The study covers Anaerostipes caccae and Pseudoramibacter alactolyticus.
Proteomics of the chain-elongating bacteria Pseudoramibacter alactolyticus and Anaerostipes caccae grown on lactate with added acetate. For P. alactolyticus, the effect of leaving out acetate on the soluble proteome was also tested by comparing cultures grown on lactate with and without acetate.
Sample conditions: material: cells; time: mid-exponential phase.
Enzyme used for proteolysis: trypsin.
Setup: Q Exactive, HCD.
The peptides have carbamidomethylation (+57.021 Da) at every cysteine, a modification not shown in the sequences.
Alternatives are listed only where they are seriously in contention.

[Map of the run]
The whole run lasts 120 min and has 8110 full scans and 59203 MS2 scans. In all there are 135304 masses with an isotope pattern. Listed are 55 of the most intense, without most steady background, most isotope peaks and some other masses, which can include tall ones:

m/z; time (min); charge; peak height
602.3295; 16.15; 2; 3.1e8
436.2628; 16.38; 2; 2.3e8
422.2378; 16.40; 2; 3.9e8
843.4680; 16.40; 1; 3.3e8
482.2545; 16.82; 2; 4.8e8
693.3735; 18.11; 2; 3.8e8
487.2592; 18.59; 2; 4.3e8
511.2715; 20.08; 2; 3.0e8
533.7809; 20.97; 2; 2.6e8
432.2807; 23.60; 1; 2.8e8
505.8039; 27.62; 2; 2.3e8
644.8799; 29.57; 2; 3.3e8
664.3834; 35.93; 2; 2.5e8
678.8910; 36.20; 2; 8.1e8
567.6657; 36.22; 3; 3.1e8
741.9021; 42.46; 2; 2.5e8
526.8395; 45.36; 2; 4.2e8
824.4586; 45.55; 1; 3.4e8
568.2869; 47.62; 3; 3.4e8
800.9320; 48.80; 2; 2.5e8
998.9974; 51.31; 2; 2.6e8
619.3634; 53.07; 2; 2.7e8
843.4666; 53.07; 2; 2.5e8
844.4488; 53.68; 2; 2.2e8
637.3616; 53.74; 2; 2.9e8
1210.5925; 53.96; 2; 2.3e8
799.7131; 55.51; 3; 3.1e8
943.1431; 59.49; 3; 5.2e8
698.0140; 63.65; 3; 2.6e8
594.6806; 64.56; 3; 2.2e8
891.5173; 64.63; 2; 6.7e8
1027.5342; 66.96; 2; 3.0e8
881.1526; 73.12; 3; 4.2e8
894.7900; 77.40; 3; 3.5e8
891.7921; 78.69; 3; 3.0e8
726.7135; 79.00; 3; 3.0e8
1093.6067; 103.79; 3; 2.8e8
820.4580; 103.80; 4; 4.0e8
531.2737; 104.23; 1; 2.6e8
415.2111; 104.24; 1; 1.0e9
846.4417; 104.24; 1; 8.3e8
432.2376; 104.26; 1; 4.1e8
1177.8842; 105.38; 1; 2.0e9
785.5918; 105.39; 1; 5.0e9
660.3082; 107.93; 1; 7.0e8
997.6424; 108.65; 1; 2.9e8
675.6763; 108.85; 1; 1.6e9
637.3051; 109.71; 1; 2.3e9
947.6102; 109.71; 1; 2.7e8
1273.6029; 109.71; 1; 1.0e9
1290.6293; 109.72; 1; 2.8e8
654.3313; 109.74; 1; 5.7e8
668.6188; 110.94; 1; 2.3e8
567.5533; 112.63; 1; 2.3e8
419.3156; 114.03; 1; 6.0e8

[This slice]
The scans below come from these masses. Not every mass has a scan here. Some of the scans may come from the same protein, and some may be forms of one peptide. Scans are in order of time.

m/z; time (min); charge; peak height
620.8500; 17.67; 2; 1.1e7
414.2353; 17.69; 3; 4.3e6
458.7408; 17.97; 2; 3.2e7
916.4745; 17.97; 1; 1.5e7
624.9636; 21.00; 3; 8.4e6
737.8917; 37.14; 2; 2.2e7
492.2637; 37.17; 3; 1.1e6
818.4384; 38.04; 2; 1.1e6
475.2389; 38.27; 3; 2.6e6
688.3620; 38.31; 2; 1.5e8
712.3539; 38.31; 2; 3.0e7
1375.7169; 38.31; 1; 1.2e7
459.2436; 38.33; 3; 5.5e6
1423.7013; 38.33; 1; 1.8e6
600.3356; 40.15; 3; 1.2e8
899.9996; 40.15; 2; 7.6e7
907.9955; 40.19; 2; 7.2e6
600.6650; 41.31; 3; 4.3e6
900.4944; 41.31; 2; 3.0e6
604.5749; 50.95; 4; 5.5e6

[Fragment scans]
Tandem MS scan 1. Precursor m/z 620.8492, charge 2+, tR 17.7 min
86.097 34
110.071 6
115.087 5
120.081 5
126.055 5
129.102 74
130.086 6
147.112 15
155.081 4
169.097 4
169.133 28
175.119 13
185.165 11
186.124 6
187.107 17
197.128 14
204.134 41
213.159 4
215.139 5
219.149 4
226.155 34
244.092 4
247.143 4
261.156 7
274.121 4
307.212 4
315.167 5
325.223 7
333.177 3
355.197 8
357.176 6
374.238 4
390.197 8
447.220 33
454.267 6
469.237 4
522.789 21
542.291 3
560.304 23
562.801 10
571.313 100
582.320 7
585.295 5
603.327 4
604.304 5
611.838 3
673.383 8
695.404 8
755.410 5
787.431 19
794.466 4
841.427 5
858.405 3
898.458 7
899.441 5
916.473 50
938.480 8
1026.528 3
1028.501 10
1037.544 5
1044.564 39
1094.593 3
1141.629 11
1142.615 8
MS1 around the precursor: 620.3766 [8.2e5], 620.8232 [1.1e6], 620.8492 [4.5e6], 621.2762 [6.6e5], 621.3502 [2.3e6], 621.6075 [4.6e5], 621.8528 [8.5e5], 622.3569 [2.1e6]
Candidate peptides:
1. VPKENLLGGEGK (confidence 99%)
From: Acyl-CoA dehydrogenase, C-terminal domain protein (HMP0721_1528, E6MHP3)
Identified fragments: 147.112 y1 +K; 204.134 y2 +G; 333.177 y3 +E; 390.197 y4 +G; 447.220 y5 +G; 560.304 y6 +L; 673.383 y7 +L; 787.431 y8 +N; 916.473 y9 +E; 1044.564 y10 +K; 522.789 y10++; 1141.629 y11 +P; 571.313 y11++; 197.128 b2 +VP; 325.223 b3 +K; 454.267 b4 +E; 1094.593 b11; 129.102 y1-H2O; 130.086 y1-NH3; 186.124 y2-H2O; 187.107 y2-NH3; 315.167 y3-H2O; 542.291 y6-H2O; 898.458 y9-H2O; 899.441 y9-NH3; 562.801 y11-NH3++; 307.212 b3-H2O; 169.133 a2; 611.838 precursor-H2O++; 226.155 int(PK); 244.092 int(EN); 355.197 int(PKE); 357.176 int(ENL); 469.237 int(PKEN); 695.404 int(PKENLL); 86.097 L/I immonium

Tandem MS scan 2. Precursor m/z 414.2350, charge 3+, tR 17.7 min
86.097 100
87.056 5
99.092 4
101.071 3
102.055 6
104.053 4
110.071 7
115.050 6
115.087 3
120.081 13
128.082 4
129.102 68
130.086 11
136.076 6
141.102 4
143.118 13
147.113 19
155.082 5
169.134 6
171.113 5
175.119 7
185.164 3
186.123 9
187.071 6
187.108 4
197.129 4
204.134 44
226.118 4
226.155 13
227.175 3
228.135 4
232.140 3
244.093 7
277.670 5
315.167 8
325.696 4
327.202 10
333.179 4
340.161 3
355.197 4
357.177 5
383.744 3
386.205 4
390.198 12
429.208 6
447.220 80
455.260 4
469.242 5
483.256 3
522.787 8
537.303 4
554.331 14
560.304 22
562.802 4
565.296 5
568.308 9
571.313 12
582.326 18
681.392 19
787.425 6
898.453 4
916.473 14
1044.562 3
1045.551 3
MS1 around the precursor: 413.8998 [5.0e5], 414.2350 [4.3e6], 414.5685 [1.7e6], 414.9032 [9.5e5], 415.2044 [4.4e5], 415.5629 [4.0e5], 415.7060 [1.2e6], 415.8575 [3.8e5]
Same neutral mass as scan 1, in a different charge state and at about the same time. Shared peaks include scan 1's y4, y5, y6, y8, y9, y10, y10++ and y11++.
Candidate peptides:
1. VPKENLLGGEGK (confidence 99%)
From: Acyl-CoA dehydrogenase, C-terminal domain protein (HMP0721_1528, E6MHP3)
Identified fragments: 147.113 y1 +K; 204.134 y2 +G; 333.179 y3 +E; 390.198 y4 +G; 447.220 y5 +G; 560.304 y6 +L; 787.425 y8 +NL; 916.473 y9 +E; 1044.562 y10 +K; 522.787 y10++; 571.313 y11++ +P; 197.129 b2 +VP; 568.308 b5 +KEN; 681.392 b6 +L; 129.102 y1-H2O; 130.086 y1-NH3; 186.123 y2-H2O; 187.108 y2-NH3; 315.167 y3-H2O; 429.208 y5-H2O; 562.802 y11-NH3++; 169.134 a2; 115.050 int(GG); 143.118 int(LG-CO); 171.113 int(LG); 187.071 int(GE); 226.155 int(PK); 227.175 int(LL); 228.135 int(NL); 244.093 int(EN); 355.197 int(PKE); 357.177 int(ENL); 469.242 int(PKEN); 582.326 int(PKENL); 86.097 L/I immonium; 87.056 N immonium; 102.055 E immonium

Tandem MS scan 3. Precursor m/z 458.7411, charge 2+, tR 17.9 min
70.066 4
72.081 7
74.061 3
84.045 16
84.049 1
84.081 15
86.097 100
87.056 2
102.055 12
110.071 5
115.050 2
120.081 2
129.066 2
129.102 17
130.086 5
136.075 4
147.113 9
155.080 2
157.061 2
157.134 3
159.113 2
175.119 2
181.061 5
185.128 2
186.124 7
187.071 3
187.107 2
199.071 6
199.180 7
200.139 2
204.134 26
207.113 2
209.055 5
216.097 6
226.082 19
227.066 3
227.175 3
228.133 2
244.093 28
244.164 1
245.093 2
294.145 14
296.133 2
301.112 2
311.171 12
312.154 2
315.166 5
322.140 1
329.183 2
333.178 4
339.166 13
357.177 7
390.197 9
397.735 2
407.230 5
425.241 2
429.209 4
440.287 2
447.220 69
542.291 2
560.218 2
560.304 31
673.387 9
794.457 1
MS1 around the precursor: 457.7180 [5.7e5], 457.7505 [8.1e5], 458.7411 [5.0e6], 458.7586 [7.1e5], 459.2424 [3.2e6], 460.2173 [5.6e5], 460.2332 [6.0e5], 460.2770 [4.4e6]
Against scan 2, this peptide measures about 324.22 Da lighter. Shared peaks include scan 2's y1, y2, y3, y4, y5 and y6. Shifted by that mass: that scan's b5 to 244.093 (b2 here), b6 to 357.177 (b3 here).
Candidate peptides:
1. ENLLGGEGK (confidence 99%)
From: Acyl-CoA dehydrogenase, C-terminal domain protein (HMP0721_1528, E6MHP3)
Identified fragments: 147.113 y1 +K; 204.134 y2 +G; 333.178 y3 +E; 390.197 y4 +G; 447.220 y5 +G; 560.304 y6 +L; 673.387 y7 +L; 244.093 b2 +EN; 357.177 b3 +L; 129.102 y1-H2O; 130.086 y1-NH3; 186.124 y2-H2O; 187.107 y2-NH3; 315.166 y3-H2O; 429.209 y5-H2O; 542.291 y6-H2O; 226.082 b2-H2O; 227.066 b2-NH3; 339.166 b3-H2O; 102.055 a1; 216.097 a2; 329.183 a3; 115.050 int(GG); 187.071 int(GE); 199.180 int(LL-CO); 200.139 int(NL-CO); 227.175 int(LL); 228.133 int(NL); 301.112 int(GGEG); 84.045 E-H2O immonium; 84.081 K-NH3 immonium; 86.097 L/I immonium; 87.056 N immonium

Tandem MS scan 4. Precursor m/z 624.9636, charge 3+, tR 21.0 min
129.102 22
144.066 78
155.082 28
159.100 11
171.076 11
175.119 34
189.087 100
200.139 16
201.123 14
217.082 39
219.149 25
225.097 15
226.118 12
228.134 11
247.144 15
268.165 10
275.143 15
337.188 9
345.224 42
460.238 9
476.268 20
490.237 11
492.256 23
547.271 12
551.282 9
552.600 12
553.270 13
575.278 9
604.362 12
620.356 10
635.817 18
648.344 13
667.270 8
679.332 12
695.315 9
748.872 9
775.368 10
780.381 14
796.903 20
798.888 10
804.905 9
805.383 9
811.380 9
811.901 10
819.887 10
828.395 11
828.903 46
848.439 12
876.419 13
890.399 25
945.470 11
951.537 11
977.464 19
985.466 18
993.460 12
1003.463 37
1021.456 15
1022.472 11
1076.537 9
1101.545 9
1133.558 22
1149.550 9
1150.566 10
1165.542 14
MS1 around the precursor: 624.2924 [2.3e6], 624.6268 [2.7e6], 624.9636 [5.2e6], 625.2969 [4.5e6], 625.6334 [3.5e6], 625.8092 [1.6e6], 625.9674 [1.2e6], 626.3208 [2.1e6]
Candidate peptides:
1. DTP(ox)GLSH(ox)GVEEDKMGIR (confidence 35%)
2. DTPGLSH(ox)GVEEDKM(ox)GIR (confidence 35%)
Too few site-determining ions to place the modification firmly.
From: Acyl-CoA dehydrogenase, C-terminal domain protein (HMP0721_1528, E6MHP3), if the peptide is right
Identified fragments for the first candidate: 175.119 y1 +R; 345.224 y3 +GI; 476.268 y4 +M; 604.362 y5 +K; 848.439 y7 +ED; 977.464 y8 +E; 1076.537 y9 +V; 1133.558 y10 +G; 828.903 y15++; 217.082 b2 +DT; 819.887 y15-H2O++; 189.087 a2

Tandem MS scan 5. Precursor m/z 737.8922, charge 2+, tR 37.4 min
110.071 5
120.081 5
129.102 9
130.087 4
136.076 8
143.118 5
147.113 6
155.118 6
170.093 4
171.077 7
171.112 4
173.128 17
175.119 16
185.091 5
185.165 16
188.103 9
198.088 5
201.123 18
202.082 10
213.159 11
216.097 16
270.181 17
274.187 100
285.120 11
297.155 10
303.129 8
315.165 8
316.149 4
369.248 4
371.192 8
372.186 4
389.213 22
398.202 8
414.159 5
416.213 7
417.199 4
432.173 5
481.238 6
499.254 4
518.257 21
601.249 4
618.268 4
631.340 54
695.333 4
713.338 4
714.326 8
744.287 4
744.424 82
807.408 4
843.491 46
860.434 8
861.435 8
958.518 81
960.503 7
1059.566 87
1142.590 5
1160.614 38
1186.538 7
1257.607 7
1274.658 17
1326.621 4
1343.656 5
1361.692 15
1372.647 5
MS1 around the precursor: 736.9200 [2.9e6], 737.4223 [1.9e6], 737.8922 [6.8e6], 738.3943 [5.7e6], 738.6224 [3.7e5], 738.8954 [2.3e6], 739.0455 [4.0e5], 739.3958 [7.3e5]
Candidate peptides:
1. LSNTTDVILEDVR (confidence 99%)
From: Acyl-CoA dehydrogenase, C-terminal domain protein (HMP0721_1528, E6MHP3)
Identified fragments: 175.119 y1 +R; 274.187 y2 +V; 389.213 y3 +D; 518.257 y4 +E; 631.340 y5 +L; 744.424 y6 +I; 843.491 y7 +V; 958.518 y8 +D; 1059.566 y9 +T; 1160.614 y10 +T; 1274.658 y11 +N; 1361.692 y12 +S; 201.123 b2 +LS; 315.165 b3 +N; 416.213 b4 +T; 372.186 y3-NH3; 297.155 b3-H2O; 398.202 b4-H2O; 499.254 b5-H2O; 713.338 b7-H2O; 714.326 b7-NH3; 173.128 a2; 185.165 int(VI-CO); 188.103 int(NT-CO); 198.088 int(NT-H2O); 202.082 int(SN); 213.159 int(VI); 216.097 int(NT); 285.120 int(SNT-H2O); 303.129 int(SNT); 316.149 int(TDV); 417.199 int(TTDV); 432.173 int(NTTD)

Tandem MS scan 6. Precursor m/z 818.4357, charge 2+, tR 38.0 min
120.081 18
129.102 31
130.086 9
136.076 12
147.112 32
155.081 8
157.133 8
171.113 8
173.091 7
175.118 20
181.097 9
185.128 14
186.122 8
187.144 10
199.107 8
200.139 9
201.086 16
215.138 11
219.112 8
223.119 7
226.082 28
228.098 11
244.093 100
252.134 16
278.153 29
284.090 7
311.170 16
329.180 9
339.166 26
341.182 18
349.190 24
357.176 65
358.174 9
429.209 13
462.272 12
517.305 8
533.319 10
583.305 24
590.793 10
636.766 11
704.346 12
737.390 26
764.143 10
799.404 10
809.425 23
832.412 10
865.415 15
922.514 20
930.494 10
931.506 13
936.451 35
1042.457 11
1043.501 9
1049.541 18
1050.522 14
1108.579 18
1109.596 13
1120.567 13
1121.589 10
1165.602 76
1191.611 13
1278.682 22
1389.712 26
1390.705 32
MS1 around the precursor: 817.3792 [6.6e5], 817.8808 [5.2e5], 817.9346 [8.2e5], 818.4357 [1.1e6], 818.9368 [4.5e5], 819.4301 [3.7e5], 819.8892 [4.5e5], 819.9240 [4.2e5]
Candidate peptides:
1. ENLLGGEGKGFAIAMK selected as M+1 (confidence 99%)
From: Acyl-CoA dehydrogenase, C-terminal domain protein (HMP0721_1528, E6MHP3)
Identified fragments: 147.112 y1 +K; 278.153 y2 +M; 349.190 y3 +A; 462.272 y4 +I; 737.390 y7 +GFA; 922.514 y9 +GK; 1108.579 y11 +GE; 1165.602 y12 +G; 583.305 y12++; 1278.682 y13 +L; 244.093 b2 +EN; 357.176 b3 +L; 129.102 y1-H2O; 130.086 y1-NH3; 226.082 b2-H2O; 339.166 b3-H2O; 329.180 a3; 809.425 precursor-NH3++; 157.133 int(AI-CO); 171.113 int(LG); 185.128 int(AI); 186.122 int(GK); 219.112 int(FA); 120.081 F immonium

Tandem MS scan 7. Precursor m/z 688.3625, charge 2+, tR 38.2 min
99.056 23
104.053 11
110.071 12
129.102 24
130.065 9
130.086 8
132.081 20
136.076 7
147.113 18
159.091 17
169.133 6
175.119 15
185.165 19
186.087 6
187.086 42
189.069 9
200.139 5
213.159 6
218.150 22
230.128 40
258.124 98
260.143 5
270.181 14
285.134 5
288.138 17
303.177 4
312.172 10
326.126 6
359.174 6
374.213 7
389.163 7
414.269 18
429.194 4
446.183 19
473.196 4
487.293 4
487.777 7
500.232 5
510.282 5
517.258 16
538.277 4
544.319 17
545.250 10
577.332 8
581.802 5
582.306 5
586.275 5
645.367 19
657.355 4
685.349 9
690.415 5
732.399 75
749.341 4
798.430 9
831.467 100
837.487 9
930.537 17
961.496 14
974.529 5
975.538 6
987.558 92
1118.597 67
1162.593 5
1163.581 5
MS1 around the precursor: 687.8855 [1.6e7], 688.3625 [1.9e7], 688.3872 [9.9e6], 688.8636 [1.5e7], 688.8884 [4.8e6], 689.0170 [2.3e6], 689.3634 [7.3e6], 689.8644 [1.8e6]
Candidate peptides:
1. AWMGVVSTGLAQR (confidence 99%)
From: Acyl-CoA dehydrogenase, C-terminal domain protein (HMP0721_1528, E6MHP3)
Identified fragments: 175.119 y1 +R; 303.177 y2 +Q; 374.213 y3 +A; 487.293 y4 +L; 544.319 y5 +G; 645.367 y6 +T; 732.399 y7 +S; 831.467 y8 +V; 930.537 y9 +V; 987.558 y10 +G; 1118.597 y11 +M; 258.124 b2 +AW; 389.163 b3 +M; 446.183 b4 +G; 545.250 b5 +V; 230.128 a2; 517.258 a5; 189.069 int(MG); 288.138 int(MGV); 104.053 M immonium; 159.091 W immonium

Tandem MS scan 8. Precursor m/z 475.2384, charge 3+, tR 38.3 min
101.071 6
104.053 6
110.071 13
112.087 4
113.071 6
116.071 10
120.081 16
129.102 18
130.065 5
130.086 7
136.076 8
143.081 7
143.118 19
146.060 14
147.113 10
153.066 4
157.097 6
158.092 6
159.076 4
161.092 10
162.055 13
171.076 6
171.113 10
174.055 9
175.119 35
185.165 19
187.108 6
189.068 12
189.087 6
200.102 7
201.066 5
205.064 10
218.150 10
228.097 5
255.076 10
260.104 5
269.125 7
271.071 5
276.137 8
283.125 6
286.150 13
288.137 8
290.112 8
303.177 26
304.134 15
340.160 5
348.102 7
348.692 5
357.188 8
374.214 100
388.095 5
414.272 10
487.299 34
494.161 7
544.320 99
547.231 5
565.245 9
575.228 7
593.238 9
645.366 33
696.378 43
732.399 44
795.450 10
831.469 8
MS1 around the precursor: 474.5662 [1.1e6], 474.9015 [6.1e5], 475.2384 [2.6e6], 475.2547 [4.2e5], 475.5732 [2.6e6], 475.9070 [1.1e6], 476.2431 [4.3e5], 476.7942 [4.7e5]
Against scan 7, this peptide measures about 47.98 Da heavier. The peaks in common include scan 7's y1, y2, y3, y4, y5, y6, y7 and y8. Moved by the same mass: that scan's b5 to 593.238.
Candidate peptides:
1. AW(diox)M(ox)GVVSTGLAQR (confidence 90%)
From: Acyl-CoA dehydrogenase, C-terminal domain protein (HMP0721_1528, E6MHP3)
Identified fragments: 175.119 y1 +R; 303.177 y2 +Q; 374.214 y3 +A; 487.299 y4 +L; 544.320 y5 +G; 645.366 y6 +T; 732.399 y7 +S; 831.469 y8 +V; 290.112 b2 +AW(diox); 593.238 b5 +M(ox)GV; 158.092 y1-NH3; 286.150 y2-NH3; 357.188 y3-NH3; 575.228 b5-H2O; 565.245 a5; 129.102 int(GV-CO); 143.118 int(GL-CO); 157.097 int(GV); 159.076 int(TG); 161.092 int(ST-CO); 171.076 int(ST-H2O); 171.113 int(GL); 187.108 int(VS); 189.087 int(ST); 200.102 int(AQ); 205.064 int(M(ox)G); 304.134 int(M(ox)GV); 101.071 Q immonium; 104.053 M immonium; 112.087 R-NH3 immonium

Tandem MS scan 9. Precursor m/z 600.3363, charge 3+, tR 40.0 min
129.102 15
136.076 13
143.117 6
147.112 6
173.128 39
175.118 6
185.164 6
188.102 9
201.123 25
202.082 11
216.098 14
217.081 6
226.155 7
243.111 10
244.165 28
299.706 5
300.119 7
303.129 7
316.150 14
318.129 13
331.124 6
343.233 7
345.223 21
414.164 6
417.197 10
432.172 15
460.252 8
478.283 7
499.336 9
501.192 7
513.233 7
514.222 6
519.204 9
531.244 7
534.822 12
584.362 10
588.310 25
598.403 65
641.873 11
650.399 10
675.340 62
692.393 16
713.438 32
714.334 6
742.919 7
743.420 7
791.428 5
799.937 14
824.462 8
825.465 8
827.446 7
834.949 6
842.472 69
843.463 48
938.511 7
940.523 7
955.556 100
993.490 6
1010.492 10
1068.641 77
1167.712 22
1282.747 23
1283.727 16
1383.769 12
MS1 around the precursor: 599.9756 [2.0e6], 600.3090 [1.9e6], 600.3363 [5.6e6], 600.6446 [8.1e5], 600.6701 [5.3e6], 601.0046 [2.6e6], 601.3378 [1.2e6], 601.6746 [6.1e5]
Compared with scan 5, this peptide measures about 324.22 Da heavier. Recurring here: scan 5's b2. Shifted by that mass: that scan's y1 to 499.336 (y4 here), y2 to 598.403 (y5 here), y3 to 713.438 (y6 here), y4 to 842.472 (y7 here), y5 to 955.556 (y8 here).
Candidate peptides:
1. LSNTTDVILEDVRVPK (confidence 99%)
From: Acyl-CoA dehydrogenase, C-terminal domain protein (HMP0721_1528, E6MHP3)
Identified fragments: 147.112 y1 +K; 244.165 y2 +P; 343.233 y3 +V; 499.336 y4 +R; 598.403 y5 +V; 299.706 y5++; 713.438 y6 +D; 842.472 y7 +E; 955.556 y8 +L; 478.283 y8++; 1068.641 y9 +I; 534.822 y9++; 1167.712 y10 +V; 584.362 y10++; 1282.747 y11 +D; 641.873 y11++; 1383.769 y12 +T; 692.393 y12++; 742.919 y13++ +T; 799.937 y14++ +N; 843.463 y15++ +S; 201.123 b2 +LS; 129.102 y1-H2O; 226.155 y2-H2O; 824.462 y7-H2O; 791.428 y14-NH3++; 834.949 y15-NH3++; 714.334 b7-NH3; 173.128 a2; 188.102 int(NT-CO); 202.082 int(SN); 216.098 int(NT); 217.081 int(TD); 300.119 int(TTD-H2O); 303.129 int(SNT); 316.150 int(TDV); 318.129 int(TTD); 417.197 int(TTDV); 432.172 int(NTTD); 743.420 y13++ iso1; 825.465 y7-H2O iso1

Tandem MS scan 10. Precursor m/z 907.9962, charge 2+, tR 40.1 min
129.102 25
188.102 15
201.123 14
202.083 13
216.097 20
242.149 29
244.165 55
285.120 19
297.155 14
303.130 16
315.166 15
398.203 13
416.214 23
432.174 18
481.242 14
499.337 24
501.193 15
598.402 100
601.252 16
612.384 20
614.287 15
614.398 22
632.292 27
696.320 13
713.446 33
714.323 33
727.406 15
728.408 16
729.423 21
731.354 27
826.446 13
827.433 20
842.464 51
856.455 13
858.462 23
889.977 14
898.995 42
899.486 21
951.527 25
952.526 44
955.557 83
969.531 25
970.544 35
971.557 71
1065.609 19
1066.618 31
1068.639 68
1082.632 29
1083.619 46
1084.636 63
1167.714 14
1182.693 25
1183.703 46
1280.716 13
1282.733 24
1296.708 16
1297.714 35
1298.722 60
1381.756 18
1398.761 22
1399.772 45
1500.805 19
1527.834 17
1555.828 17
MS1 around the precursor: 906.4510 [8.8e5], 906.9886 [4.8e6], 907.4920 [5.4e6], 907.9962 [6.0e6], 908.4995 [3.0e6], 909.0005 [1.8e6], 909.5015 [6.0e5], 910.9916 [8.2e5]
Candidate peptides:
1. LSNTTDVILEDVRVP(ox)K (confidence 45%)
From: Acyl-CoA dehydrogenase, C-terminal domain protein (HMP0721_1528, E6MHP3), if the peptide is right
Identified fragments: 614.398 y5; 729.423 y6 +D; 858.462 y7 +E; 971.557 y8 +L; 1084.636 y9 +I; 1183.703 y10 +V; 1298.722 y11 +D; 1399.772 y12 +T; 1500.805 y13 +T; 201.123 b2 +LS; 315.166 b3 +N; 416.214 b4 +T; 632.292 b6 +TD; 731.354 b7 +V; 1555.828 b14; 129.102 y1-H2O; 242.149 y2-H2O; 1066.618 y9-H2O; 1280.716 y11-H2O; 1381.756 y12-H2O; 297.155 b3-H2O; 398.203 b4-H2O; 614.287 b6-H2O; 714.323 b7-NH3; 1527.834 a14; 898.995 precursor-H2O++; 899.486 precursor-NH3++; 188.102 int(NT-CO); 202.083 int(SN); 216.097 int(NT); 285.120 int(SNT-H2O); 303.130 int(SNT); 432.174 int(NTTD)

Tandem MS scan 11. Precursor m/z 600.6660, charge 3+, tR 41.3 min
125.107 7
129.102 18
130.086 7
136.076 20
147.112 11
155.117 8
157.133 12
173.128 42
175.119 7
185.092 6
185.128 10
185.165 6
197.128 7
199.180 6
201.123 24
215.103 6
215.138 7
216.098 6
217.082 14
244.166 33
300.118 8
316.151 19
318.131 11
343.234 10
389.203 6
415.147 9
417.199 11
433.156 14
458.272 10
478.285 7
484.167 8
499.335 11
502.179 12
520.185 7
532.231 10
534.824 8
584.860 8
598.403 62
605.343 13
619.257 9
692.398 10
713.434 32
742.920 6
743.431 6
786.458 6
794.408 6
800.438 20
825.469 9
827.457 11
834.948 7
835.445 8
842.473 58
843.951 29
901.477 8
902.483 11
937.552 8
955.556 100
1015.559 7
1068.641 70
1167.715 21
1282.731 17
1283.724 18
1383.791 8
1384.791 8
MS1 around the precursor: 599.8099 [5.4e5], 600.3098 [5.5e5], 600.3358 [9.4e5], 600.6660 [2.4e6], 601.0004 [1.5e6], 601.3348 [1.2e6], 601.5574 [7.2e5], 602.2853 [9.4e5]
Compared with scan 9, this peptide measures about 0.99 Da heavier. Shared peaks include scan 9's y8++, y9, y9++, y10, y11, y12, y12++ and y13++. Moved by the same mass, divided by the ion's charge: that scan's y14++ to 800.438, y15++ to 843.951.
Candidate peptides:
1. LSN(deam)TTDVILEDVRVPK (confidence 99%)
From: Acyl-CoA dehydrogenase, C-terminal domain protein (HMP0721_1528, E6MHP3)
Identified fragments: 147.112 y1 +K; 244.166 y2 +P; 343.234 y3 +V; 499.335 y4 +R; 598.403 y5 +V; 713.434 y6 +D; 842.473 y7 +E; 955.556 y8 +L; 478.285 y8++; 1068.641 y9 +I; 534.824 y9++; 1167.715 y10 +V; 1282.731 y11 +D; 1383.791 y12 +T; 692.398 y12++; 742.920 y13++ +T; 800.438 y14++ +N(deam); 843.951 y15++ +S; 201.123 b2 +LS; 316.151 b3 +N(deam); 417.199 b4 +T; 129.102 y1-H2O; 130.086 y1-NH3; 937.552 y8-H2O; 834.948 y15-H2O++; 835.445 y15-NH3++; 173.128 a2; 389.203 a4; 197.128 int(VP); 215.103 int(DV); 217.082 int(N(deam)T); 300.118 int(N(deam)TT-H2O); 318.131 int(N(deam)TT); 433.156 int(N(deam)TTD); 1283.724 y11 iso1; 1384.791 y12 iso1

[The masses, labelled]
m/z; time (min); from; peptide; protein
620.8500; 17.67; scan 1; VPKENLLGGEGK; Acyl-CoA dehydrogenase, C-terminal domain protein (E6MHP3)
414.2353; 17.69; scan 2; VPKENLLGGEGK; Acyl-CoA dehydrogenase, C-terminal domain protein (E6MHP3)
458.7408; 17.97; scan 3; ENLLGGEGK; Acyl-CoA dehydrogenase, C-terminal domain protein (E6MHP3)
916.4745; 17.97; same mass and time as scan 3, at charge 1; ENLLGGEGK; Acyl-CoA dehydrogenase, C-terminal domain protein (E6MHP3)
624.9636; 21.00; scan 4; DTP(ox)GLSH(ox)GVEEDKMGIR (only a guess); Acyl-CoA dehydrogenase, C-terminal domain protein (E6MHP3), if the peptide is right
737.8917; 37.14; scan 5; LSNTTDVILEDVR; Acyl-CoA dehydrogenase, C-terminal domain protein (E6MHP3)
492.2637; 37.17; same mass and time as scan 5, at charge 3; LSNTTDVILEDVR; Acyl-CoA dehydrogenase, C-terminal domain protein (E6MHP3)
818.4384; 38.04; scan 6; ENLLGGEGKGFAIAMK selected as M+1; Acyl-CoA dehydrogenase, C-terminal domain protein (E6MHP3)
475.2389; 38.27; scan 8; AW(diox)M(ox)GVVSTGLAQR; Acyl-CoA dehydrogenase, C-terminal domain protein (E6MHP3)
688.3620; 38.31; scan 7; AWMGVVSTGLAQR; Acyl-CoA dehydrogenase, C-terminal domain protein (E6MHP3)
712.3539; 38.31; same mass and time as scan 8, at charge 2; AW(diox)M(ox)GVVSTGLAQR; Acyl-CoA dehydrogenase, C-terminal domain protein (E6MHP3)
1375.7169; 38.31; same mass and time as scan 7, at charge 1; AWMGVVSTGLAQR; Acyl-CoA dehydrogenase, C-terminal domain protein (E6MHP3)
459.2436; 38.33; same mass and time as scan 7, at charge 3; AWMGVVSTGLAQR; Acyl-CoA dehydrogenase, C-terminal domain protein (E6MHP3)
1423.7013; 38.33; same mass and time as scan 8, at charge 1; AW(diox)M(ox)GVVSTGLAQR; Acyl-CoA dehydrogenase, C-terminal domain protein (E6MHP3)
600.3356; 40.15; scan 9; LSNTTDVILEDVRVPK; Acyl-CoA dehydrogenase, C-terminal domain protein (E6MHP3)
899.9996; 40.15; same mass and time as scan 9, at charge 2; LSNTTDVILEDVRVPK; Acyl-CoA dehydrogenase, C-terminal domain protein (E6MHP3)
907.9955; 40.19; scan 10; LSNTTDVILEDVRVP(ox)K (only a guess); Acyl-CoA dehydrogenase, C-terminal domain protein (E6MHP3), if the peptide is right
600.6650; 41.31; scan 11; LSN(deam)TTDVILEDVRVPK; Acyl-CoA dehydrogenase, C-terminal domain protein (E6MHP3)
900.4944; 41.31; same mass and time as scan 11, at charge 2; LSN(deam)TTDVILEDVRVPK; Acyl-CoA dehydrogenase, C-terminal domain protein (E6MHP3)
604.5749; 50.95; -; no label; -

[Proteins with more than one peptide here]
- Scans 1, 2, 3, 5, 6, 7, 8, 9 and 11: 6 peptides of Acyl-CoA dehydrogenase, C-terminal domain protein (HMP0721_1528, E6MHP3). These scans cover residues 205-236 and 243-255 of its 380 residues. Scans 4 and 10 may belong here too.